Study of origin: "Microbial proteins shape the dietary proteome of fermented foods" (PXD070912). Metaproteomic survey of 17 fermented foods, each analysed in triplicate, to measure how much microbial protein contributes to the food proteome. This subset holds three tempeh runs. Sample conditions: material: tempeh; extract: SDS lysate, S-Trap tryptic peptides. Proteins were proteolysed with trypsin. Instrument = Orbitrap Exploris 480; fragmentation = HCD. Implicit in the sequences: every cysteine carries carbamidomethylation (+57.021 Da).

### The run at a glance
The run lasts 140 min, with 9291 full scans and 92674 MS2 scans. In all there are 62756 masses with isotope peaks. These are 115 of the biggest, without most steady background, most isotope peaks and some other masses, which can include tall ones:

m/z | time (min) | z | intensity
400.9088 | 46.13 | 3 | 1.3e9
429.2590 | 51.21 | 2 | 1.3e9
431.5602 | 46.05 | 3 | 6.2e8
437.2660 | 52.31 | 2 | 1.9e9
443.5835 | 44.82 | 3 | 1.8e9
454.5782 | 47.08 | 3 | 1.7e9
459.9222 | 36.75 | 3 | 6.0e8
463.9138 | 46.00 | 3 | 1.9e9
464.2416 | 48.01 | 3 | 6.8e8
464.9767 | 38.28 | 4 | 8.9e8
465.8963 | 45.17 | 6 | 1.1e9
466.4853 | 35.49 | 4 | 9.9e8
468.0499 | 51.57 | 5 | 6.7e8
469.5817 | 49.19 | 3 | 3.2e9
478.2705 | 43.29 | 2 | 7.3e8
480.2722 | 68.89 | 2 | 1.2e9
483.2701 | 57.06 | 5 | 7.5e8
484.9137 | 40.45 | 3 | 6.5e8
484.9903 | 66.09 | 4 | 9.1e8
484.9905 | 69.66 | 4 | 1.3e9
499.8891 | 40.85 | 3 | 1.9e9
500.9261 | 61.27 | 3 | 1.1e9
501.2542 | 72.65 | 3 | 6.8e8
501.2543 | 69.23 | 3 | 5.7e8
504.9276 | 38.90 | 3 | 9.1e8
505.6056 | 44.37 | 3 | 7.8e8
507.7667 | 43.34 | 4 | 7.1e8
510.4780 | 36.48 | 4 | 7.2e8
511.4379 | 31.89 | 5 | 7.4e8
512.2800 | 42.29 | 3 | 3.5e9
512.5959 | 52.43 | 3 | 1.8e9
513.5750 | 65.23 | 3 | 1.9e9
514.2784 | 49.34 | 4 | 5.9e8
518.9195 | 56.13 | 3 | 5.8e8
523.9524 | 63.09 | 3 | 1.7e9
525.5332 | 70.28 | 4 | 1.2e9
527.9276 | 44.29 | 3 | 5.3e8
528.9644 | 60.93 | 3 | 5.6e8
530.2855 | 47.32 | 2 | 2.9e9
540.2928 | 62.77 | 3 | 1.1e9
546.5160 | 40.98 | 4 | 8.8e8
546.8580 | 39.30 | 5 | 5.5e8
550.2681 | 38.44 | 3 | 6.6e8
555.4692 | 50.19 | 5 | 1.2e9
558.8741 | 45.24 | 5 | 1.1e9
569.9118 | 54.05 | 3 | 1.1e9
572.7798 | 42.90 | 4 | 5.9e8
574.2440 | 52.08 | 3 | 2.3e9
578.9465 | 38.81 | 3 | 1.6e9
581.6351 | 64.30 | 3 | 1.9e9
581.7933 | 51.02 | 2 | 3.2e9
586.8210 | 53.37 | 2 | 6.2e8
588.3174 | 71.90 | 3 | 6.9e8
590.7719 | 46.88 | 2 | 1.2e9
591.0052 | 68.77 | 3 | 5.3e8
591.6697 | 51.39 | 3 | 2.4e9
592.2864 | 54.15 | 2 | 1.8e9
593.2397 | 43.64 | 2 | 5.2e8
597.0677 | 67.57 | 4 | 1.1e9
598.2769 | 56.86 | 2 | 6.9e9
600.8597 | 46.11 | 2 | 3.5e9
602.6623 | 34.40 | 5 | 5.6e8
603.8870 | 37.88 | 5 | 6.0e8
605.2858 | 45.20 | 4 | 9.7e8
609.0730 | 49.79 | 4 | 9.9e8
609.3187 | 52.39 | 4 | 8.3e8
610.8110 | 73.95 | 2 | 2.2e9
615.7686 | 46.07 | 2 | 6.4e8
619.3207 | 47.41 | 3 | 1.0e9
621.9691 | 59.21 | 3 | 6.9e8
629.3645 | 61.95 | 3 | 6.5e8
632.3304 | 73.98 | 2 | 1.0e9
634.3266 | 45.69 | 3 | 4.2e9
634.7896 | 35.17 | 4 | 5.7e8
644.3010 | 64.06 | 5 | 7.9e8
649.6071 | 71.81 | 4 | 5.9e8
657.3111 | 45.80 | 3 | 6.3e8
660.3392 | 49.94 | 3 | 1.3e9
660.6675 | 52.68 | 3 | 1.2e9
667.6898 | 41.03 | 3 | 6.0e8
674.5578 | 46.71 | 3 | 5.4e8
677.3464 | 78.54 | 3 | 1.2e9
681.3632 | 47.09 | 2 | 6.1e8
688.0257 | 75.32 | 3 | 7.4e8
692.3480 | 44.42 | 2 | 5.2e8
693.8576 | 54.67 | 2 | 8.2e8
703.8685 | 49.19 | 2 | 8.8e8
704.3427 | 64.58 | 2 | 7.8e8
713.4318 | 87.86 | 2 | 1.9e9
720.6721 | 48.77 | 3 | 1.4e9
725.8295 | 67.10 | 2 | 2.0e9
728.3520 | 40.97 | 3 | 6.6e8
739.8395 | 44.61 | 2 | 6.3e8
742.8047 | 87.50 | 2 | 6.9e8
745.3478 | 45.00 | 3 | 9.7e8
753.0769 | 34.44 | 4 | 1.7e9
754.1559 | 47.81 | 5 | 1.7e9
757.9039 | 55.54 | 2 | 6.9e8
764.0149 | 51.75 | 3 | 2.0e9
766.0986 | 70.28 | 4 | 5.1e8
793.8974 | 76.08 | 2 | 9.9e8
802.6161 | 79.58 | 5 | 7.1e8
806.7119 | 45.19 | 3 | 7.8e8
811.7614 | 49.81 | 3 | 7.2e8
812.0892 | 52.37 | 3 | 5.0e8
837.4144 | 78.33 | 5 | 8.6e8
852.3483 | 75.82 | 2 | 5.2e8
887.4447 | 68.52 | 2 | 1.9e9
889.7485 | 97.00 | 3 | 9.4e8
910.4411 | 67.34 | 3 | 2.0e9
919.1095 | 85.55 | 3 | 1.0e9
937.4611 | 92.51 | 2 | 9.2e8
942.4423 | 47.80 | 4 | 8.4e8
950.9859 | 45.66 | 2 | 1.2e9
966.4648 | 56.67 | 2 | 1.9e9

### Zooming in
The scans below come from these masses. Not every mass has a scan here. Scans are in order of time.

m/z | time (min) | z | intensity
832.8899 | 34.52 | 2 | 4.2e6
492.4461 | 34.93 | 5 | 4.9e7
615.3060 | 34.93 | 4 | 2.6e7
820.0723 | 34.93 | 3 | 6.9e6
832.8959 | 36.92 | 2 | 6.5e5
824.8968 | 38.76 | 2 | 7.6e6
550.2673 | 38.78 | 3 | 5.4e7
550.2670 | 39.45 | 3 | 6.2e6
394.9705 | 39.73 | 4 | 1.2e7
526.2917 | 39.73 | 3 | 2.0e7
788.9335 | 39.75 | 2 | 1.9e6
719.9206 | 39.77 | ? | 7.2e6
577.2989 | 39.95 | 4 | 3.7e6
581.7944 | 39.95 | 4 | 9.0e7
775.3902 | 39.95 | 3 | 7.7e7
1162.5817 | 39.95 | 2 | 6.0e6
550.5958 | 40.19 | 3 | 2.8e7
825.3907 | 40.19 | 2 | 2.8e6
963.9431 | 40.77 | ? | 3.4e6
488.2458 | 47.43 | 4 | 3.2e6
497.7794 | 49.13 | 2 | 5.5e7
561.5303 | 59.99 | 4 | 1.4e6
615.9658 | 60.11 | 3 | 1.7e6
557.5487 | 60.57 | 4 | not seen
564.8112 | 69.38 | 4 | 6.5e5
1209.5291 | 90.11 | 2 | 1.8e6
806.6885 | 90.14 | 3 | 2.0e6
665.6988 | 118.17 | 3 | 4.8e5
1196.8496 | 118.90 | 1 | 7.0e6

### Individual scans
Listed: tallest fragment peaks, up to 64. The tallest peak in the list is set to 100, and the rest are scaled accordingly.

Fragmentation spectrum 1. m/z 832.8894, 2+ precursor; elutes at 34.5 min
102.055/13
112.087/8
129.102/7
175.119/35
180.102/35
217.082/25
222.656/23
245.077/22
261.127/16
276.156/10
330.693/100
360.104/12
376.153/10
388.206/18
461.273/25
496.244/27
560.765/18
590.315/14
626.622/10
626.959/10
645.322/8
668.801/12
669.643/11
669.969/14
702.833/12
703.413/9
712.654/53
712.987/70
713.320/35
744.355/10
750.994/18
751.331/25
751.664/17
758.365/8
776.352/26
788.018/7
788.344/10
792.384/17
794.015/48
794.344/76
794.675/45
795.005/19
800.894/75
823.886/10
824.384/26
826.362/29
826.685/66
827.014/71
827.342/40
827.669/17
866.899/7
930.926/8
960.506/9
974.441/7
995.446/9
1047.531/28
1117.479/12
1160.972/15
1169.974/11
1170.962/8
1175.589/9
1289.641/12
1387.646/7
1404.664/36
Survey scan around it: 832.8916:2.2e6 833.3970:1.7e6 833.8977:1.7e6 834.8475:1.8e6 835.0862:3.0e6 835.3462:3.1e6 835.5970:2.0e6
Explained peaks: 276.156 = y2, 461.273 = y4, 590.315 = y5, 960.506 = y8, 1047.531 = y9, 1175.589 = y10, 1289.641 = y11, 645.322 = y11++, 1404.664 = y12, 702.833 = y12++, 776.352 = y13++, 261.127 = b2, 376.153 = b3, 129.102 = y1-H2O, 1387.646 = y12-NH3, 744.355 = y13-CH4SO++, 751.331 = b13-NH3++, 800.894 = prec-CH4SO++, 823.886 = prec-H2O++, 824.384 = prec-NH3++, 102.055 = immonium E
Possible sequences:
1. IM(+15.99)DNQSEQLEGKEK (0.99)

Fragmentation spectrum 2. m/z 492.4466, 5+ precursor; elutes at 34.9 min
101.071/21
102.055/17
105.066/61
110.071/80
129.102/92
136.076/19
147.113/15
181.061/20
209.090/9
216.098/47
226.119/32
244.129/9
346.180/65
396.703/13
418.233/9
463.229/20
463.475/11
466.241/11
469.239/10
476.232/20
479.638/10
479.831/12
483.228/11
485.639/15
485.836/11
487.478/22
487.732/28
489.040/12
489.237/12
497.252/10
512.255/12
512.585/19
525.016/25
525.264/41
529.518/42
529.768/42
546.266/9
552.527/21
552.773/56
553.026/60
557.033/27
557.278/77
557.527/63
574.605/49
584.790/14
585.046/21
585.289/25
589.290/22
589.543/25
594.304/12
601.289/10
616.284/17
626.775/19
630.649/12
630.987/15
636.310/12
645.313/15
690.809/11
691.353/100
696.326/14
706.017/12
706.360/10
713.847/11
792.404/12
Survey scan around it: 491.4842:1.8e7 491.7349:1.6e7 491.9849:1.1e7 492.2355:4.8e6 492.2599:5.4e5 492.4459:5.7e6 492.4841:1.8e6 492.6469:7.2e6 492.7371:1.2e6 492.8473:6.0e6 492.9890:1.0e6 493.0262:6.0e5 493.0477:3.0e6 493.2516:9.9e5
Explained peaks: 466.241 = y3, 594.304 = y4, 691.353 = y5, 346.180 = y5++, 792.404 = y6, 396.703 = y6++, 645.313 = y11++, 713.847 = y12++, 476.232 = y12+++, 630.649 = y16+++, 216.098 = b2, 585.289 = b10++, 557.278 = y9-H2O++, 601.289 = y10-NH3++, 636.310 = y11-H2O++, 489.040 = prec-NH3^5, 101.071 = immonium Q, 110.071 = immonium H, 136.076 = immonium Y, 489.237 = prec-NH3^5 M+1, 630.987 = y16+++ M+1
Possible sequences:
1. SQQPQHVQVHASTTHTPQQYR (0.90)

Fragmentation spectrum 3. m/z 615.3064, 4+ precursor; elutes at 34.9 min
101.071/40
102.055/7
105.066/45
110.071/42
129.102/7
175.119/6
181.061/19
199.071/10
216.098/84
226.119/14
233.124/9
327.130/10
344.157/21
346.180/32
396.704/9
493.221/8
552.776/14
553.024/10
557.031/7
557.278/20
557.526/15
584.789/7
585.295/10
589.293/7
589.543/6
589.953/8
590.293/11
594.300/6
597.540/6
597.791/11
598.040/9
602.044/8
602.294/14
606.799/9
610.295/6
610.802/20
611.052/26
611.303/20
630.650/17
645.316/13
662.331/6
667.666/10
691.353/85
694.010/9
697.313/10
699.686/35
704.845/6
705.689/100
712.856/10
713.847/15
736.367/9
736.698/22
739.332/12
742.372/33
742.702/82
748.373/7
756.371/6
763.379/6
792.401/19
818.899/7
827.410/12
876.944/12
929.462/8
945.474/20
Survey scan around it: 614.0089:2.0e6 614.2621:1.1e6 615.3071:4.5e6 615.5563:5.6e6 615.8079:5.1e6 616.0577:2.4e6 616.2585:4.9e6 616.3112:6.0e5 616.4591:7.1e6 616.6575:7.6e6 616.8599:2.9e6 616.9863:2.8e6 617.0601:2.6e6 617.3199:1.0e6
Same neutral mass as scan 2, at another charge and at about the same time. The peaks in common include scan 2's y4, y5, y5++, y6, y6++, y11++, y12++ and y16+++.
Explained peaks: 175.119 = y1, 594.300 = y4, 691.353 = y5, 346.180 = y5++, 792.401 = y6, 396.704 = y6++, 929.462 = y7, 645.316 = y11++, 713.847 = y12++, 763.379 = y13++, 827.410 = y14++, 876.944 = y15++, 945.474 = y16++, 630.650 = y16+++, 705.689 = y18+++, 748.373 = y19+++, 216.098 = b2, 344.157 = b3, 585.295 = b10++, 589.953 = b16+++, 557.278 = y9-H2O++, 704.845 = y12-H2O++, 818.899 = y14-NH3++, 199.071 = b2-NH3, 327.130 = b3-NH3, 756.371 = b14-H2O++, 610.802 = prec-H2O++++, 611.052 = prec-NH3++++, 226.119 = int QP, 101.071 = immonium Q, 110.071 = immonium H, 611.303 = prec-NH3++++ M+1
Possible sequences:
1. SQQPQHVQVHASTTHTPQQYR (0.99)

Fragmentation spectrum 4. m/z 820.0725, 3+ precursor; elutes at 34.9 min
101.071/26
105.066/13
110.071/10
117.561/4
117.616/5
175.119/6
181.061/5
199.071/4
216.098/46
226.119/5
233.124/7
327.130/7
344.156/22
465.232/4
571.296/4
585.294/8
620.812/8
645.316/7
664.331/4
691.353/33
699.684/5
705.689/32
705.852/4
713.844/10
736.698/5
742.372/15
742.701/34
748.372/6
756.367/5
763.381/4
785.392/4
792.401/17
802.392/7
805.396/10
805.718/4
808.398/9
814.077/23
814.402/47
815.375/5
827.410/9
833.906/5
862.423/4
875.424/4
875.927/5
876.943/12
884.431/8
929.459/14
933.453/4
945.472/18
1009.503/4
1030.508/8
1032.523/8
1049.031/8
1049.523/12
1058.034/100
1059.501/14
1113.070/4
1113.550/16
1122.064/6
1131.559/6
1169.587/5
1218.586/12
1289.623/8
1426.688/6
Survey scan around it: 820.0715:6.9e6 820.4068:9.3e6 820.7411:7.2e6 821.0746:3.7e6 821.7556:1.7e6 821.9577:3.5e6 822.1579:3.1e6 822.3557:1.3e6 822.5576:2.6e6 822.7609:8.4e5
The same neutral mass as scan 3, at another charge and at about the same time. Shared peaks include scan 3's y11++, y12++, y13++, y14++, y15++, y16++, y18+++ and y19+++.
Explained peaks: 175.119 = y1, 691.353 = y5, 792.401 = y6, 929.459 = y7, 465.232 = y7++, 1030.508 = y8, 1131.559 = y9, 1218.586 = y10, 1289.623 = y11, 645.316 = y11++, 1426.688 = y12, 713.844 = y12++, 763.381 = y13++, 827.410 = y14++, 876.943 = y15++, 945.472 = y16++, 1009.503 = y17++, 1058.034 = y18++, 705.689 = y18+++, 1122.064 = y19++, 748.372 = y19+++, 216.098 = b2, 344.156 = b3, 805.396 = b7, 933.453 = b8, 1032.523 = b9, 1169.587 = b10, 585.294 = b10++, 620.812 = b11++, 664.331 = b12++, 833.906 = b15++, 884.431 = b16++, 1113.550 = y9-H2O, 1049.031 = y18-H2O++, 1049.523 = y18-NH3++, 199.071 = b2-NH3, 327.130 = b3-NH3, 705.852 = b13-H2O++, 756.367 = b14-H2O++, 875.424 = b16-H2O++, 814.402 = prec-NH3+++, 226.119 = int QP, 101.071 = immonium Q, 110.071 = immonium H, 875.927 = b16-H2O++ M+1
Possible sequences:
1. SQQPQHVQVHASTTHTPQQYR (0.99)

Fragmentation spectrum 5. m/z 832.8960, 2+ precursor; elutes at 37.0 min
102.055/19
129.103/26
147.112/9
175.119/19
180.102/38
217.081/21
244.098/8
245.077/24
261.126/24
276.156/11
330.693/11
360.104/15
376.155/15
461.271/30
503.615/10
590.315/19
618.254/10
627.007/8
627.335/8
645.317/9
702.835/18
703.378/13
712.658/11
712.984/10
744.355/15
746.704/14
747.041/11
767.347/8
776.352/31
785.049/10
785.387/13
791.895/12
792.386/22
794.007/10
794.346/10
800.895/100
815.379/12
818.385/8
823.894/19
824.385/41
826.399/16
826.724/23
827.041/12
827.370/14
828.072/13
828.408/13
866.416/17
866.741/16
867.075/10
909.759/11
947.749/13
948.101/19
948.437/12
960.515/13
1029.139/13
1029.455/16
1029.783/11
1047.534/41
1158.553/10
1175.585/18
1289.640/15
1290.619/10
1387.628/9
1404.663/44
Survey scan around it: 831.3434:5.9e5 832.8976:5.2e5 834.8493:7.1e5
The same precursor as scan 1, but 3 min later. The peaks in common include that scan's y5, y9, y10, y11, y11++, y12, y12++ and y13++.
Explained peaks: 147.112 = y1, 276.156 = y2, 461.271 = y4, 590.315 = y5, 1047.534 = y9, 1175.585 = y10, 1289.640 = y11, 645.317 = y11++, 1404.663 = y12, 702.835 = y12++, 776.352 = y13++, 261.126 = b2, 376.155 = b3, 618.254 = b5, 129.103 = y1-H2O, 1158.553 = y10-NH3, 1387.628 = y12-NH3, 744.355 = y13-CH4SO++, 767.347 = y13-H2O++, 800.895 = prec-CH4SO++, 823.894 = prec-H2O++, 824.385 = prec-NH3++, 102.055 = immonium E
Possible sequences:
1. IM(+15.99)DNQSEQLEGKEK (0.99)

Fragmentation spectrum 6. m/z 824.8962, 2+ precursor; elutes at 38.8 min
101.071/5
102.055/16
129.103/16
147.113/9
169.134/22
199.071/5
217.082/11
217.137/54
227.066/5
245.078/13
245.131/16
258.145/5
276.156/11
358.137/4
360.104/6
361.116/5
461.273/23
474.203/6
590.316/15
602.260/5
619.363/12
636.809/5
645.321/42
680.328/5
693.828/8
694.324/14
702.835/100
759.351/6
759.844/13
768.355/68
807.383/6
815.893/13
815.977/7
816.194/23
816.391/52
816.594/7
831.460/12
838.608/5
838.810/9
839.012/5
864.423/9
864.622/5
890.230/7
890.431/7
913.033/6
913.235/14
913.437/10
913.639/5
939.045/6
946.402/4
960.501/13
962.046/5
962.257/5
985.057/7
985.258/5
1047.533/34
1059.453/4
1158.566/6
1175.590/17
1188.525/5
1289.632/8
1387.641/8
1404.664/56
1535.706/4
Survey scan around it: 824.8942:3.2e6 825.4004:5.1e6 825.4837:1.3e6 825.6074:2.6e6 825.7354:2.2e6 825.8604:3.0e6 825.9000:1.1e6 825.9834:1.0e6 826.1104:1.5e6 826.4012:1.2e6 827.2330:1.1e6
Relative to scan 1, the neutral mass is about 15.99 Da lighter. Recurring here: scan 1's y5, y8, y9, y10, y11, y11++, y12 and y12++. Moved by the same mass, divided by the ion's charge: that scan's y13++ to 768.355.
Explained peaks: 147.113 = y1, 276.156 = y2, 461.273 = y4, 590.316 = y5, 831.460 = y7, 960.501 = y8, 1047.533 = y9, 1175.590 = y10, 1289.632 = y11, 645.321 = y11++, 1404.664 = y12, 702.835 = y12++, 1535.706 = y13, 768.355 = y13++, 245.131 = b2, 474.203 = b4, 602.260 = b5, 946.402 = b8, 1188.525 = b10, 129.103 = y1-H2O, 258.145 = y2-H2O, 1158.566 = y10-NH3, 636.809 = y11-NH3++, 1387.641 = y12-NH3, 693.828 = y12-H2O++, 694.324 = y12-NH3++, 759.351 = y13-H2O++, 759.844 = y13-NH3++, 217.137 = a2, 815.893 = prec-H2O++, 816.391 = prec-NH3++, 199.071 = int SE-H2O, 217.082 = int SE, 358.137 = int DNQ, 361.116 = int MDN, 101.071 = immonium Q, 102.055 = immonium E
Possible sequences:
1. IMDNQSEQLEGKEK (0.99)

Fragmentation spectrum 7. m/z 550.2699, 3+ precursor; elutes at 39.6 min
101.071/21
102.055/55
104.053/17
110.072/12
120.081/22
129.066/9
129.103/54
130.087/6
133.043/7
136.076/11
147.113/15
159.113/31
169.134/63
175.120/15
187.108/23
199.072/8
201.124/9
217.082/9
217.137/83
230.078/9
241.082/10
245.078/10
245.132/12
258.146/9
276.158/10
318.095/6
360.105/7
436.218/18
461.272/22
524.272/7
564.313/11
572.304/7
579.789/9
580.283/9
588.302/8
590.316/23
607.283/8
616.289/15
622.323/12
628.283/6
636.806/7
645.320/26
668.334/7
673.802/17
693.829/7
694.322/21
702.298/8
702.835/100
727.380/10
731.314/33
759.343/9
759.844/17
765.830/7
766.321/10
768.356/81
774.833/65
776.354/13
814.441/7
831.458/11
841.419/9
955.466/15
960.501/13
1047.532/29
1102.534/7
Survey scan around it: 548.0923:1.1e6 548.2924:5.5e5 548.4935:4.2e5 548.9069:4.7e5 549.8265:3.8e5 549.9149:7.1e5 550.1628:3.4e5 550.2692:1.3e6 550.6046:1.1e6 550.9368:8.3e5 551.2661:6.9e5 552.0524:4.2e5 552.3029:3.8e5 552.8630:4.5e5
Same neutral mass as scan 6, at another charge. Recurring here: scan 6's y4, y5, y7, y8, y9, y11++, y12++ and y13++.
Explained peaks: 147.113 = y1, 276.158 = y2, 461.272 = y4, 590.316 = y5, 831.458 = y7, 960.501 = y8, 1047.532 = y9, 524.272 = y9++, 588.302 = y10++, 645.320 = y11++, 702.835 = y12++, 768.356 = y13++, 245.132 = b2, 129.103 = y1-H2O, 130.087 = y1-NH3, 258.146 = y2-H2O, 572.304 = y5-H2O, 579.789 = y10-NH3++, 636.806 = y11-NH3++, 693.829 = y12-H2O++, 694.322 = y12-NH3++, 759.343 = y13-H2O++, 759.844 = y13-NH3++, 217.137 = a2, 199.072 = int SE-H2O, 217.082 = int SE, 230.078 = int DN, 101.071 = immonium Q, 102.055 = immonium E, 104.053 = immonium M
Possible sequences:
1. IMDNQSEQLEGKEK (0.99)

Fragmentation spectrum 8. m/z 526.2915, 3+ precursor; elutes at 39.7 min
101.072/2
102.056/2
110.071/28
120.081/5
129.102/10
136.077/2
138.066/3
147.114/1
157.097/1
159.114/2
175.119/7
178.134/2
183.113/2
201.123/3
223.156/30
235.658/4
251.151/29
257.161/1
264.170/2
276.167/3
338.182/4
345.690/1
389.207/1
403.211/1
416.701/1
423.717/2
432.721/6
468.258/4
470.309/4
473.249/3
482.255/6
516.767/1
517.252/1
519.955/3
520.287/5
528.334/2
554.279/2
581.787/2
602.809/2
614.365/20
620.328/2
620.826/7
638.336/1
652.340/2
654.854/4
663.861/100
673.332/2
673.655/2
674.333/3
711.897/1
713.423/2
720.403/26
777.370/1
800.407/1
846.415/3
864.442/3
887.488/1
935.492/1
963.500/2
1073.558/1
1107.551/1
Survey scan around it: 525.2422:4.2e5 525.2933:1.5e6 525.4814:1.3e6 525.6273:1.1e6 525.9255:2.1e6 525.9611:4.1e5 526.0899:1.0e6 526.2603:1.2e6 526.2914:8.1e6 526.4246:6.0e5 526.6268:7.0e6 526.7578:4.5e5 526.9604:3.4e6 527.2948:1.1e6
Explained peaks: 175.119 = y1, 470.309 = y4, 235.658 = y4++, 264.170 = y5++, 614.365 = y6, 713.423 = y7, 887.488 = y9, 1073.558 = y11, 663.861 = y13++, 720.403 = y14++, 251.151 = b2, 345.690 = b6++, 389.207 = b7++, 864.442 = b8, 432.721 = b8++, 963.500 = b9, 482.255 = b9++, 1107.551 = b11, 554.279 = b11++, 602.809 = b12++, 652.340 = b13++, 257.161 = y2-NH3, 654.854 = y13-H2O++, 711.897 = y14-NH3++, 846.415 = b8-H2O, 423.717 = b8-H2O++, 473.249 = b9-H2O++, 516.767 = b10-H2O++, 517.252 = b10-NH3++, 223.156 = a2, 520.287 = prec-H2O+++, 102.056 = immonium E, 110.071 = immonium H
Possible sequences:
1. HLPRGESSVSGPVVR (0.99)

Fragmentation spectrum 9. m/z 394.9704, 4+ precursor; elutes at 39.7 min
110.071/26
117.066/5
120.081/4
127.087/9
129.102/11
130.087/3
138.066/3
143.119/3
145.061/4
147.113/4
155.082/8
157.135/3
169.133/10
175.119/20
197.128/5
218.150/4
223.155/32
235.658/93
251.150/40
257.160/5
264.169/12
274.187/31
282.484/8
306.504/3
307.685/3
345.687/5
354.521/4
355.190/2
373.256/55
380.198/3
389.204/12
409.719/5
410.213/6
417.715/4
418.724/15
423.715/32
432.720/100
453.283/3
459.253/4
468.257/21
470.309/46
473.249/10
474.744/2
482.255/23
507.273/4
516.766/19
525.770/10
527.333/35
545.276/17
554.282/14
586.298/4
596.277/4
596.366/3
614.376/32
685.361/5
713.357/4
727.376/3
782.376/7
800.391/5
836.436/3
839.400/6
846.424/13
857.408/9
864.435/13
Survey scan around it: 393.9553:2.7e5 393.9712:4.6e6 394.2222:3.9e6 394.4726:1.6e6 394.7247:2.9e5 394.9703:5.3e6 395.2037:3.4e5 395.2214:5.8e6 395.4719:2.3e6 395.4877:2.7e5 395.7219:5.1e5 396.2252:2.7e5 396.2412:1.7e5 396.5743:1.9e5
The same neutral mass as scan 8, in a different charge state and at about the same time. Shared peaks include scan 8's b8, b8++, b9++, b11++, y1, y4, y4++ and y5++.
Explained peaks: 175.119 = y1, 274.187 = y2, 373.256 = y3, 470.309 = y4, 235.658 = y4++, 527.333 = y5, 264.169 = y5++, 307.685 = y6++, 251.150 = b2, 345.687 = b6++, 389.204 = b7++, 864.435 = b8, 432.720 = b8++, 482.255 = b9++, 525.770 = b10++, 554.282 = b11++, 468.257 = b14+++, 257.160 = y2-NH3, 453.283 = y4-NH3, 380.198 = b7-H2O++, 846.424 = b8-H2O, 423.715 = b8-H2O++, 473.249 = b9-H2O++, 516.766 = b10-H2O++, 545.276 = b11-H2O++, 223.155 = a2, 836.436 = a8, 117.066 = int SG-CO, 127.087 = int GP-CO, 145.061 = int SG, 155.082 = int GP, 169.133 = int PV-CO, 197.128 = int PV, 110.071 = immonium H
Possible sequences:
1. HLPRGESSVSGPVVR (0.99)

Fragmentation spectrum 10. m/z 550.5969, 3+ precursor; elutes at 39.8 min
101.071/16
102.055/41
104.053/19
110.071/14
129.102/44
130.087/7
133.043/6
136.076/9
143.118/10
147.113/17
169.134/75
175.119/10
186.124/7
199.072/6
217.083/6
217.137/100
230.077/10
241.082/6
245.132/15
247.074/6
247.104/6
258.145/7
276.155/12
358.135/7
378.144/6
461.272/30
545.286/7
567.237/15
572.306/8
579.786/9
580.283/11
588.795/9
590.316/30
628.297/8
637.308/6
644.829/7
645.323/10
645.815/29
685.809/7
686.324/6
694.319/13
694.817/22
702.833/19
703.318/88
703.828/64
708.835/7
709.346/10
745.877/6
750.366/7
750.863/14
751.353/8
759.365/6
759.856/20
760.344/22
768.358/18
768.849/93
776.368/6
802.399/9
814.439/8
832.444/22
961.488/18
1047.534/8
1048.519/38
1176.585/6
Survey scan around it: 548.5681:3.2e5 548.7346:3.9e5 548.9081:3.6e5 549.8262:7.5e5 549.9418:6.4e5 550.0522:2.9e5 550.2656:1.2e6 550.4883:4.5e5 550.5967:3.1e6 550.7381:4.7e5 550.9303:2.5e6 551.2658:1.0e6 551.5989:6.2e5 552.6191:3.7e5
Against scan 7, this peptide measures about 0.98 Da heavier. The peaks in common include that scan's b2, y1, y2, y4 and y5. Moved by the same mass, divided by the ion's charge: that scan's y7 to 832.444, y8 to 961.488, y9 to 1048.519, y10++ to 588.795, y11++ to 645.815.
Explained peaks: 147.113 = y1, 276.155 = y2, 461.272 = y4, 590.316 = y5, 832.444 = y7, 961.488 = y8, 1048.519 = y9, 1176.585 = y10, 588.795 = y10++, 645.815 = y11++, 768.849 = y13++, 245.132 = b2, 129.102 = y1-H2O, 130.087 = y1-NH3, 258.145 = y2-H2O, 572.306 = y5-H2O, 814.439 = y7-H2O, 579.786 = y10-H2O++, 580.283 = y10-NH3++, 637.308 = y11-NH3++, 694.319 = y12-H2O++, 694.817 = y12-NH3++, 760.344 = y13-NH3++, 217.137 = a2, 186.124 = int GK, 199.072 = int SE-H2O, 217.083 = int SE, 230.077 = int DN, 247.074 = int MD, 358.135 = int DNQ, 101.071 = immonium Q, 102.055 = immonium E, 104.053 = immonium M
Possible sequences:
1. IMDNQSEQ(+0.98)LEGKEK (0.98)

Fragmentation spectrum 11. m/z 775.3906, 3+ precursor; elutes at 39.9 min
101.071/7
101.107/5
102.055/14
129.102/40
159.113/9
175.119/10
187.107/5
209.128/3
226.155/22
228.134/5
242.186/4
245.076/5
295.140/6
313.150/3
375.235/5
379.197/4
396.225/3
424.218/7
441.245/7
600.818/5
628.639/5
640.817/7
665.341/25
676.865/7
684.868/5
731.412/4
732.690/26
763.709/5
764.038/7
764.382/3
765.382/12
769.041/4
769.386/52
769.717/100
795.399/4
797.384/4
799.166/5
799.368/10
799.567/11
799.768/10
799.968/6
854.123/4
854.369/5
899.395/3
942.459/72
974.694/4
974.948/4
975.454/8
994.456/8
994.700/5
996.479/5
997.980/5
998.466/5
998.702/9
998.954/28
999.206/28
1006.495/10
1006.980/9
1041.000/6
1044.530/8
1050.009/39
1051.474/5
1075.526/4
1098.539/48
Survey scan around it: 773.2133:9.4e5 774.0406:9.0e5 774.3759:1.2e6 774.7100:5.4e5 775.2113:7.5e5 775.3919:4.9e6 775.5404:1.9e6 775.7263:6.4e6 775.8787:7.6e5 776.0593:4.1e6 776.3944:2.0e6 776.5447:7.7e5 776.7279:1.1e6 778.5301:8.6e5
Explained peaks: 175.119 = y1, 375.235 = y3, 731.412 = y7, 1044.530 = y10, 600.818 = y11++, 665.341 = y12++, 765.382 = y14++, 942.459 = y17++, 1006.495 = y18++, 1050.009 = y19++, 1098.539 = y20++, 732.690 = y20+++, 226.155 = b2, 441.245 = b4, 795.399 = b7, 640.817 = b11++, 797.384 = b14++, 975.454 = b18++, 1075.526 = b20++, 997.980 = y18-NH3++, 1041.000 = y19-H2O++, 209.128 = b2-NH3, 424.218 = b4-NH3, 101.107 = a1, 769.386 = prec-H2O+++, 769.717 = prec-NH3+++, 228.134 = int GIG, 295.140 = int PSQ-H2O, 313.150 = int PSQ, 101.071 = immonium Q, 102.055 = immonium E
Possible sequences:
1. KPSQPQEAEERPSEGIGETVR (0.99)

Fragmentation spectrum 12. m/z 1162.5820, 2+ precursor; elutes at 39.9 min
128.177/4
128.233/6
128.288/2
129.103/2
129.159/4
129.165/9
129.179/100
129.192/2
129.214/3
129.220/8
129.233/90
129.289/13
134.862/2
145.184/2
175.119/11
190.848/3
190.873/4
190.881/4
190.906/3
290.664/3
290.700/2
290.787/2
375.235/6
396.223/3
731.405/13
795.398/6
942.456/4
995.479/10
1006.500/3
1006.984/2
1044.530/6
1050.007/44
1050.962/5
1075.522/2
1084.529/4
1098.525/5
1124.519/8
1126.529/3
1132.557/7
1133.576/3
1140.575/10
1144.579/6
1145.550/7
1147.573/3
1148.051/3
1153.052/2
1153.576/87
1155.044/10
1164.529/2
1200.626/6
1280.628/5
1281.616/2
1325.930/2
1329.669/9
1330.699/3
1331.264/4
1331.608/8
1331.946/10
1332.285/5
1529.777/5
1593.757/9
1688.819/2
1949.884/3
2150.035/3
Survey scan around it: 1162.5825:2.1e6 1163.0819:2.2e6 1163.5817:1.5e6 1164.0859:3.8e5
The same neutral mass as scan 11, in a different charge state and at about the same time. The peaks in common include that scan's y1, y3, y7, y10, y17++, y18++, y19++ and y20++.
Explained peaks: 175.119 = y1, 375.235 = y3, 731.405 = y7, 1044.530 = y10, 1200.626 = y11, 1329.669 = y12, 1529.777 = y14, 942.456 = y17++, 1006.500 = y18++, 1050.007 = y19++, 1098.525 = y20++, 795.398 = b7, 995.479 = b9, 1124.519 = b10, 1280.628 = b11, 1593.757 = b14, 2150.035 = b20, 1075.522 = b20++, 1153.576 = prec-H2O++
Possible sequences:
1. KPSQPQEAEERPSEGIGETVR (0.99)

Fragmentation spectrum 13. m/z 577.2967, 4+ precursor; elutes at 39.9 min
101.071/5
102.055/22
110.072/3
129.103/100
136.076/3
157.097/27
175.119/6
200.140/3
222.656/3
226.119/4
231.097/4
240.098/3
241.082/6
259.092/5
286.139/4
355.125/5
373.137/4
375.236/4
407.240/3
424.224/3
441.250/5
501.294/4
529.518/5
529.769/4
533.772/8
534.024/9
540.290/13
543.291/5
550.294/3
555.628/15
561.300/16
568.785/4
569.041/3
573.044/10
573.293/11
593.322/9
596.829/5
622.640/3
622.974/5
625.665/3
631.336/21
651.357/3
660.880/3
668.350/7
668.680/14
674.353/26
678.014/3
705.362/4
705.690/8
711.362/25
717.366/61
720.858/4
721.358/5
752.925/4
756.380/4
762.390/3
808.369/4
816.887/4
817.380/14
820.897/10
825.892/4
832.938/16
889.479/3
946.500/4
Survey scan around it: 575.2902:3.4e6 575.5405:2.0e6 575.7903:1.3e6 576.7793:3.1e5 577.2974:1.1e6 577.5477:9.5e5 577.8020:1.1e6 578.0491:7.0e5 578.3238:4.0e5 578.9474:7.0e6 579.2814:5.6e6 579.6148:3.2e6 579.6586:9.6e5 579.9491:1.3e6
Explained peaks: 175.119 = y1, 375.236 = y3, 561.300 = y5, 720.858 = y13++, 756.380 = y14++, 820.897 = y15++, 622.640 = y17+++, 157.097 = b3++, 441.250 = b4, 816.887 = b15++, 543.291 = y5-H2O, 424.224 = b4-NH3, 808.369 = b15-NH3++, 101.071 = immonium Q, 102.055 = immonium E, 622.974 = y17+++ M+1, 721.358 = y13++ M+1
Possible sequences:
1. KPSQPQEAEERPS(-18.01)EGIGETVR (0.15)
2. KPSQPQEAE(-18.01)ERPSEGIGETVR (0.05)
3. KPSQPQEAEE(-18.01)RPSEGIGETVR (0.05)
4. KPSQPQEAEERPSE(-18.01)GIGETVR (0.05)

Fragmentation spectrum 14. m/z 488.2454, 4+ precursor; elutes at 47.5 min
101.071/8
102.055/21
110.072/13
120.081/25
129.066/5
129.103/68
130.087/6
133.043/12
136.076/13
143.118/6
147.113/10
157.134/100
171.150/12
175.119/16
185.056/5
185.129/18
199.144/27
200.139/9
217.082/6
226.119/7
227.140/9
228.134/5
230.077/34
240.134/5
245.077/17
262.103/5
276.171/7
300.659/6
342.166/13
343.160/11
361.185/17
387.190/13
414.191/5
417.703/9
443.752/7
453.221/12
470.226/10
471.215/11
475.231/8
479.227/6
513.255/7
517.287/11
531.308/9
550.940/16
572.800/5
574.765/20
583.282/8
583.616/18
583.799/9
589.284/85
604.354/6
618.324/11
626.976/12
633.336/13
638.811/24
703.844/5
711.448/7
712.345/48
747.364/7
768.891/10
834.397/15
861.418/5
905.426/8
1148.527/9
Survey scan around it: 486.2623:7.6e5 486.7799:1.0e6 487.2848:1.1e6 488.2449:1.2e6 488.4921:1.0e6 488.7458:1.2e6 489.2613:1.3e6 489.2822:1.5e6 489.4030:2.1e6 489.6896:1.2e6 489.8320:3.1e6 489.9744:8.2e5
Explained peaks: 175.119 = y1, 361.185 = y3, 618.324 = y5, 747.364 = y6, 834.397 = y7, 417.703 = y7++, 905.426 = y8, 453.221 = y8++, 1148.527 = y10, 574.765 = y10++, 638.811 = y11++, 712.345 = y12++, 475.231 = y12+++, 768.891 = y13++, 550.940 = y14+++, 589.284 = y15+++, 626.976 = y16+++, 185.129 = b2, 300.659 = y5-H2O++, 157.134 = a2, 200.139 = int NI-CO, 217.082 = int SE, 228.134 = int NI, 230.077 = int DN, 276.171 = int FK, 343.160 = int IDN, 387.190 = int EEK, 102.055 = immonium E, 120.081 = immonium F
Possible sequences:
1. AIDNIFKNEASEEKGER (0.99)

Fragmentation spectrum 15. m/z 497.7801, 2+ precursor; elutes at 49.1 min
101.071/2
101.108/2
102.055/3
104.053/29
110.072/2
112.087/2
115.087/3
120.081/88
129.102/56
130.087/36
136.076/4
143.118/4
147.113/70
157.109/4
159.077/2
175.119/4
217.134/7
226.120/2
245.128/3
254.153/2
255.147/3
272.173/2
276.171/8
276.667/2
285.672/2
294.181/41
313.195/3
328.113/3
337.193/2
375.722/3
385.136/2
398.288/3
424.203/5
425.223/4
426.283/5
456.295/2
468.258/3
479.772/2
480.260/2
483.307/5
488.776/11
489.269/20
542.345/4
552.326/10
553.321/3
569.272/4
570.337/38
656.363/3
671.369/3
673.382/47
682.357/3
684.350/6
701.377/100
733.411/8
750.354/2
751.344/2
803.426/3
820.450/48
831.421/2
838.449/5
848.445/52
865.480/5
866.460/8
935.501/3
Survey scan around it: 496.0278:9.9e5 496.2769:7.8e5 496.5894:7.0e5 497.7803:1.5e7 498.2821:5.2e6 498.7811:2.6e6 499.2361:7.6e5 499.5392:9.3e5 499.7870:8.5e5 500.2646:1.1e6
Explained peaks: 147.113 = y1, 294.181 = y2, 425.223 = y3, 569.272 = y5, 682.357 = y6, 838.449 = y8, 313.195 = b3, 426.283 = b4, 483.307 = b5, 570.337 = b6, 285.672 = b6++, 701.377 = b7, 848.445 = b8, 129.102 = y1-H2O, 130.087 = y1-NH3, 276.171 = y2-H2O, 552.326 = b6-H2O, 276.667 = b6-H2O++, 684.350 = b7-NH3, 831.421 = b8-NH3, 398.288 = a4, 542.345 = a6, 673.382 = a7, 820.450 = a8, 488.776 = prec-H2O++, 489.269 = prec-NH3++, 101.108 = immonium K, 104.053 = immonium M, 112.087 = immonium R-NH3, 120.081 = immonium F
Possible sequences:
1. RGVIGSMFK (0.99)

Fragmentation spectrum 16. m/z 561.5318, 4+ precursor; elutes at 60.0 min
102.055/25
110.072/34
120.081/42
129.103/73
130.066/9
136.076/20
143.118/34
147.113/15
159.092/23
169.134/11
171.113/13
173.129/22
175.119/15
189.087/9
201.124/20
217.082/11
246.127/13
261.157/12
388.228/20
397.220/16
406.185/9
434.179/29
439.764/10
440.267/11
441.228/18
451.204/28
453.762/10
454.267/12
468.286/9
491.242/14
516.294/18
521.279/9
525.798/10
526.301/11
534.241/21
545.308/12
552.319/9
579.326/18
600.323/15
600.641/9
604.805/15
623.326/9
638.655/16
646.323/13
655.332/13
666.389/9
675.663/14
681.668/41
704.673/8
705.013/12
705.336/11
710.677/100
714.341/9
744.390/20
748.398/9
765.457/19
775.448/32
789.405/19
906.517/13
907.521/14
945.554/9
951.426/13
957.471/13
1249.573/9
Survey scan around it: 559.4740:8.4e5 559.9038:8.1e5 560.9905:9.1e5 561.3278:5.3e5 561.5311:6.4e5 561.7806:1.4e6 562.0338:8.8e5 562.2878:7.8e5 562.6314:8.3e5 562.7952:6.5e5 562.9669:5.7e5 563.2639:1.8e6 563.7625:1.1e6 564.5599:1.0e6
Explained peaks: 147.113 = y1, 261.157 = y3, 744.390 = y8, 441.228 = y9++, 957.471 = y18++, 638.655 = y18+++, 681.668 = y19+++, 710.677 = y20+++, 201.124 = b2, 129.103 = y1-H2O, 173.129 = a2, 102.055 = immonium E, 110.072 = immonium H, 136.076 = immonium Y
Possible sequences:
1. LSEDEAVRVAYEHGSPLEGGK (0.90)

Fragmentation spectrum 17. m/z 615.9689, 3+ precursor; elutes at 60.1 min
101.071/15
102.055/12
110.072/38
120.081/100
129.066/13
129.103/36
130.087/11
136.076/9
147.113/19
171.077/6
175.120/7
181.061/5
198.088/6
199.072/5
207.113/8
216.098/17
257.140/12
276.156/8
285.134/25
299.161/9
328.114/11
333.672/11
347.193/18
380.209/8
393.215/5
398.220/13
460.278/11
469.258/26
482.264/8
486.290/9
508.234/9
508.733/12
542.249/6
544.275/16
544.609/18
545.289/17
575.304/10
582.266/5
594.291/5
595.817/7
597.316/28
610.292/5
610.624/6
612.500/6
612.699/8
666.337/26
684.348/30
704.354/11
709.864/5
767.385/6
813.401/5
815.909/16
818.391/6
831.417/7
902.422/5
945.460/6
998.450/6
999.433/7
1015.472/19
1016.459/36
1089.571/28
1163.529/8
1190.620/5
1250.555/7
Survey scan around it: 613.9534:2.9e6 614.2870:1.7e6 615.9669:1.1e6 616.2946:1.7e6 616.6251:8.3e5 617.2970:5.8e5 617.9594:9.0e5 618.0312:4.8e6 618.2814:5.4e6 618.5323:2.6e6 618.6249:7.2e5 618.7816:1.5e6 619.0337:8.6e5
Explained peaks: 175.120 = y1, 1089.571 = y9, 545.289 = y9++, 1190.620 = y10, 595.817 = y10++, 709.864 = y12++, 767.385 = y13++, 815.909 = y14++, 544.275 = y14+++, 216.098 = b2, 198.088 = b2-H2O, 199.072 = b2-NH3, 610.292 = prec-NH3+++, 328.114 = int PDD, 542.249 = int PDDLT, 102.055 = immonium E, 120.081 = immonium F, 544.609 = y14+++ M+1, 610.624 = prec-NH3+++ M+1
Possible sequences:
1. TNPDDLTPEEVNKFAR (0.90)

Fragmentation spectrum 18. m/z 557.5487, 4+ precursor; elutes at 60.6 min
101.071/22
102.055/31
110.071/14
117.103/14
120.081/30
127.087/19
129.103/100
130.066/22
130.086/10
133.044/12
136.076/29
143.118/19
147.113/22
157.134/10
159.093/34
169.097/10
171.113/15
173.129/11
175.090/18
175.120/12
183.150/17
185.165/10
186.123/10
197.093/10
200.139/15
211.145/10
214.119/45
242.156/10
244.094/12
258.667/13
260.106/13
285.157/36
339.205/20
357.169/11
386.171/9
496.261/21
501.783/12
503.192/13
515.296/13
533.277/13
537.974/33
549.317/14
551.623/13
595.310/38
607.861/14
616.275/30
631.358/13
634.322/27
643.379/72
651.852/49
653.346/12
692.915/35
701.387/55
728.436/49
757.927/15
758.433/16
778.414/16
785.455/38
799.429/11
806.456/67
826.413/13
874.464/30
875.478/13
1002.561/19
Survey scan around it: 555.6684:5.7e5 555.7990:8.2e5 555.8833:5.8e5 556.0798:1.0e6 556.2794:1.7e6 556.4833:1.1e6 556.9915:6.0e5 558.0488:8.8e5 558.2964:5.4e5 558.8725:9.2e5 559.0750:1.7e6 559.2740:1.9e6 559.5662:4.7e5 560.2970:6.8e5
Explained peaks: 175.120 = y1, 258.667 = y4++, 631.358 = y5, 515.296 = y9++, 595.310 = y10++, 651.852 = y11++, 701.387 = y12++, 757.927 = y13++, 806.456 = y14++, 537.974 = y14+++, 260.106 = b2, 503.192 = b4, 616.275 = b5, 826.413 = b7, 102.055 = immonium E, 133.044 = immonium C(cam), 758.433 = y13++ M+1
Possible sequences:
1. VCENIPIVLCGNKVDVKNR (0.99)

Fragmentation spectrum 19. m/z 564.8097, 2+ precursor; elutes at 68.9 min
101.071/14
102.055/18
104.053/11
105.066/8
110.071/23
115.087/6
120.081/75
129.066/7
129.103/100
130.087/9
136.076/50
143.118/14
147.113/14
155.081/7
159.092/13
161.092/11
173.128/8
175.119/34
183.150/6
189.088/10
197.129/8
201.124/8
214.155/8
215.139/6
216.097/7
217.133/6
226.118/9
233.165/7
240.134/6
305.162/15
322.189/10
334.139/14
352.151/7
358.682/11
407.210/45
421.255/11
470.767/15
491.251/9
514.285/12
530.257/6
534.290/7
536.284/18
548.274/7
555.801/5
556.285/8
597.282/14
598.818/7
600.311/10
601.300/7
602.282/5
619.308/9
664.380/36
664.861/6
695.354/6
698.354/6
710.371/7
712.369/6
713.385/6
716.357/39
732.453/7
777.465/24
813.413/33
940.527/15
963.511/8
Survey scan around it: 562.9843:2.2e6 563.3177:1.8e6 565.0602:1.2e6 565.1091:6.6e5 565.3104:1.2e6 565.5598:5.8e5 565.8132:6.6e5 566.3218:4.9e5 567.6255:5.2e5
Explained peaks: 175.119 = y1, 322.189 = y2, 421.255 = y3, 536.284 = y4, 664.380 = y5, 777.465 = y6, 940.527 = y7, 470.767 = y7++, 514.285 = y8++, 189.088 = b2, 352.151 = b3, 305.162 = y2-NH3, 334.139 = b3-H2O, 161.092 = a2, 555.801 = prec-H2O++, 120.081 = immonium F, 136.076 = immonium Y
Possible sequences:
1. TSYLKDVFR (0.99)

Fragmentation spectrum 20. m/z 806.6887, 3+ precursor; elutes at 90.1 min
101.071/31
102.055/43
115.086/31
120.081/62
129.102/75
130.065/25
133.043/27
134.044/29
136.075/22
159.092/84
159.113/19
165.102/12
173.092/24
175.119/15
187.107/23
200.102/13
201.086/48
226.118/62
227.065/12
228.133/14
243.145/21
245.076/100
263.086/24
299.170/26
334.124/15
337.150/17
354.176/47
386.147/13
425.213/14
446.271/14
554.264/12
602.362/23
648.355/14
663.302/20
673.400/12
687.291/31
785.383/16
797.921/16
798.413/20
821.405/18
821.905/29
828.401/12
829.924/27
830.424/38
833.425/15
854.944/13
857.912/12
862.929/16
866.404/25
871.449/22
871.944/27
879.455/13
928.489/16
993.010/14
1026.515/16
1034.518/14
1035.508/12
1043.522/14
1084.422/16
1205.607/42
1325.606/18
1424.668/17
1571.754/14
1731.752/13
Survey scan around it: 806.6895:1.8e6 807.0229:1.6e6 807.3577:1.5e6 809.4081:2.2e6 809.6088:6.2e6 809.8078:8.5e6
Explained peaks: 134.044 = y1, 263.086 = y2, 334.124 = y3, 687.291 = y6, 187.107 = b2, 1084.422 = b9, 1325.606 = b11, 663.302 = b11++, 1424.668 = b12, 1571.754 = b13, 1731.752 = b14, 245.076 = y2-H2O, 159.113 = a2, 354.176 = int PQQ, 386.147 = int CPQ, 425.213 = int PQQA, 101.071 = immonium Q, 102.055 = immonium E, 120.081 = immonium F, 133.043 = immonium C(cam), 136.075 = immonium Y
Possible sequences:
1. VSDDEFNNYKLVFCPQQAED (0.90)

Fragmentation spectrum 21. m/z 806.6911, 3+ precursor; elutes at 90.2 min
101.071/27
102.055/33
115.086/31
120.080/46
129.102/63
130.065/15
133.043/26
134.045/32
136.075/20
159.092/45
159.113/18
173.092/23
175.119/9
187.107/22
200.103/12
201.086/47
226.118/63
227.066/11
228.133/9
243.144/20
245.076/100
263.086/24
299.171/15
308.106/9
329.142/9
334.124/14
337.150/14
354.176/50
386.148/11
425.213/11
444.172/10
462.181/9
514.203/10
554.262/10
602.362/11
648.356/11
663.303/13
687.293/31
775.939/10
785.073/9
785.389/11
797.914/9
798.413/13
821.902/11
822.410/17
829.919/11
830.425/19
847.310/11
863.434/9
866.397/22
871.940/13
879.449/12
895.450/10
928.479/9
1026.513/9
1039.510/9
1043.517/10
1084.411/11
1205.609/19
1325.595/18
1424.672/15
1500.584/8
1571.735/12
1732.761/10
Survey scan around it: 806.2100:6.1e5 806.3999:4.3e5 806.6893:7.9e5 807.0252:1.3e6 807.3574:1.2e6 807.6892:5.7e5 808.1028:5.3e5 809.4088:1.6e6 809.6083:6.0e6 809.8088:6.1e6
The same precursor as scan 20 and at about the same time. The peaks in common include that scan's b11, b11++, b12, b13, y1, y2, y3 and y6.
Explained peaks: 134.045 = y1, 263.086 = y2, 334.124 = y3, 462.181 = y4, 687.293 = y6, 187.107 = b2, 1084.411 = b9, 1325.595 = b11, 663.303 = b11++, 1424.672 = b12, 1571.735 = b13, 866.397 = b14++, 245.076 = y2-H2O, 444.172 = y4-H2O, 159.113 = a2, 329.142 = int QAE, 354.176 = int PQQ, 386.148 = int CPQ, 425.213 = int PQQA, 514.203 = int CPQQ, 101.071 = immonium Q, 102.055 = immonium E, 120.080 = immonium F, 133.043 = immonium C(cam), 136.075 = immonium Y
Possible sequences:
1. VSDDEFNNYKLVFCPQQAED (0.99)

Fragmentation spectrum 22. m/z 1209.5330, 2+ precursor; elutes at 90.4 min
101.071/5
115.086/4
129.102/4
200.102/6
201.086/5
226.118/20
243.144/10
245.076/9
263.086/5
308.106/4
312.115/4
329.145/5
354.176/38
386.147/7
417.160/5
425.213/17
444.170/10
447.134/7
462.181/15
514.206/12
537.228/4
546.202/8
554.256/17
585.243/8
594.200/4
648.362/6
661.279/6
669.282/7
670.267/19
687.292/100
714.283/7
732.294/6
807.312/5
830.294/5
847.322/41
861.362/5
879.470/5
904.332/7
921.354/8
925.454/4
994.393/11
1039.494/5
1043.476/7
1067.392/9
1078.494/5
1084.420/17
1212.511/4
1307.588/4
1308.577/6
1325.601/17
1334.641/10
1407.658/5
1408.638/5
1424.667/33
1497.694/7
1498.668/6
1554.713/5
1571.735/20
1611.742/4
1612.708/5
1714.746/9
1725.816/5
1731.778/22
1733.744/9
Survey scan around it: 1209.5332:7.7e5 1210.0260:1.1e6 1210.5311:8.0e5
Same neutral mass as scan 21, in a different charge state and at about the same time. Shared peaks include scan 21's b9, b11, b12, b13, y2, y4 and y6.
Explained peaks: 263.086 = y2, 462.181 = y4, 687.292 = y6, 847.322 = y7, 994.393 = y8, 1334.641 = y11, 1497.694 = y12, 1611.742 = y13, 417.160 = b4, 546.202 = b5, 807.312 = b7, 921.354 = b8, 1084.420 = b9, 1212.511 = b10, 1325.601 = b11, 1424.667 = b12, 1571.735 = b13, 1731.778 = b14, 1078.494 = b18++, 245.076 = y2-H2O, 444.170 = y4-H2O, 669.282 = y6-H2O, 670.267 = y6-NH3, 830.294 = y7-NH3, 904.332 = b8-NH3, 1067.392 = b9-NH3, 1307.588 = b11-H2O, 1308.577 = b11-NH3, 1554.713 = b13-NH3, 1714.746 = b14-NH3, 200.102 = int QA, 201.086 = int AE, 226.118 = int PQ, 308.106 = int FC, 329.145 = int QAE, 354.176 = int PQQ, 386.147 = int CPQ, 425.213 = int PQQA, 447.134 = int SDDE, 514.206 = int CPQQ, 554.256 = int PQQAE, 101.071 = immonium Q
Possible sequences:
1. VSDDEFNNYKLVFCPQQAED (0.99)

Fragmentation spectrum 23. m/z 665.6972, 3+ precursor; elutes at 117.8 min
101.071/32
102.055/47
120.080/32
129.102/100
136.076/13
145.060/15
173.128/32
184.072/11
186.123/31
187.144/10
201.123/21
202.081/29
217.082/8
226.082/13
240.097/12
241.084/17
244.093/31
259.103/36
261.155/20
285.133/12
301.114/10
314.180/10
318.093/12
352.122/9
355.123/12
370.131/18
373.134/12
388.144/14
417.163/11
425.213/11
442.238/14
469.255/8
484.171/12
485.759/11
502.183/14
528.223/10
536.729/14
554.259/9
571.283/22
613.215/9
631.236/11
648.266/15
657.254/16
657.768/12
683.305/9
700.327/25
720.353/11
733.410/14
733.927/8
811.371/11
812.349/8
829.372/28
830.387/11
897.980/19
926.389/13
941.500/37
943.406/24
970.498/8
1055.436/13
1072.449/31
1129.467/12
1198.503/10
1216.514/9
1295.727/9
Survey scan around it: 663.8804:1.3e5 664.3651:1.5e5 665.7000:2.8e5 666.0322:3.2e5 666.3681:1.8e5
Explained peaks: 261.155 = y2, 1295.727 = y11, 897.980 = y16++, 941.500 = y17++, 201.123 = b2, 173.128 = a2, 136.076 = immonium Y
Possible sequences:
1. ISDDVVAMLLKYVTSVKN (0.60)

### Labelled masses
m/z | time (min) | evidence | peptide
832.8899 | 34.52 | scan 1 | IM(+15.99)DNQSEQLEGKEK
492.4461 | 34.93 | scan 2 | SQQPQHVQVHASTTHTPQQYR
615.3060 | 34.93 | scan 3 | SQQPQHVQVHASTTHTPQQYR
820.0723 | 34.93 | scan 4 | SQQPQHVQVHASTTHTPQQYR
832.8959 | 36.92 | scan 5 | IM(+15.99)DNQSEQLEGKEK
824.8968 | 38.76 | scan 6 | IMDNQSEQLEGKEK
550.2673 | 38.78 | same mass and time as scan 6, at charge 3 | IMDNQSEQLEGKEK
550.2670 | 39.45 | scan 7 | IMDNQSEQLEGKEK
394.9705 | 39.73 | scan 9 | HLPRGESSVSGPVVR
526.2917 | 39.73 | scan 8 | HLPRGESSVSGPVVR
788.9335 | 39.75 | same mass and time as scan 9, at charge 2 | HLPRGESSVSGPVVR
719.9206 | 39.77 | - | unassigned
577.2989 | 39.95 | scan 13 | KPSQPQEAEERPS(-18.01)EGIGETVR (only a guess)
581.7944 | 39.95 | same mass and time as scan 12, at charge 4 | KPSQPQEAEERPSEGIGETVR
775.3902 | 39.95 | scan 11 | KPSQPQEAEERPSEGIGETVR
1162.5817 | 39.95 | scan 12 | KPSQPQEAEERPSEGIGETVR
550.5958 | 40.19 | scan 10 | IMDNQSEQ(+0.98)LEGKEK
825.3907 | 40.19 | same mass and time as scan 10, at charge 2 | IMDNQSEQ(+0.98)LEGKEK
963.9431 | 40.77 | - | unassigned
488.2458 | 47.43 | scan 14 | AIDNIFKNEASEEKGER
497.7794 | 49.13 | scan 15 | RGVIGSMFK
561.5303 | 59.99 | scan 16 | LSEDEAVRVAYEHGSPLEGGK
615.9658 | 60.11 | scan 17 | TNPDDLTPEEVNKFAR
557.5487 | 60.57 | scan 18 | VCENIPIVLCGNKVDVKNR
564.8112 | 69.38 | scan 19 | TSYLKDVFR
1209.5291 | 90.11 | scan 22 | VSDDEFNNYKLVFCPQQAED
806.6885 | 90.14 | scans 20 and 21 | VSDDEFNNYKLVFCPQQAED
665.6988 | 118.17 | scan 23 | ISDDVVAMLLKYVTSVKN (uncertain)
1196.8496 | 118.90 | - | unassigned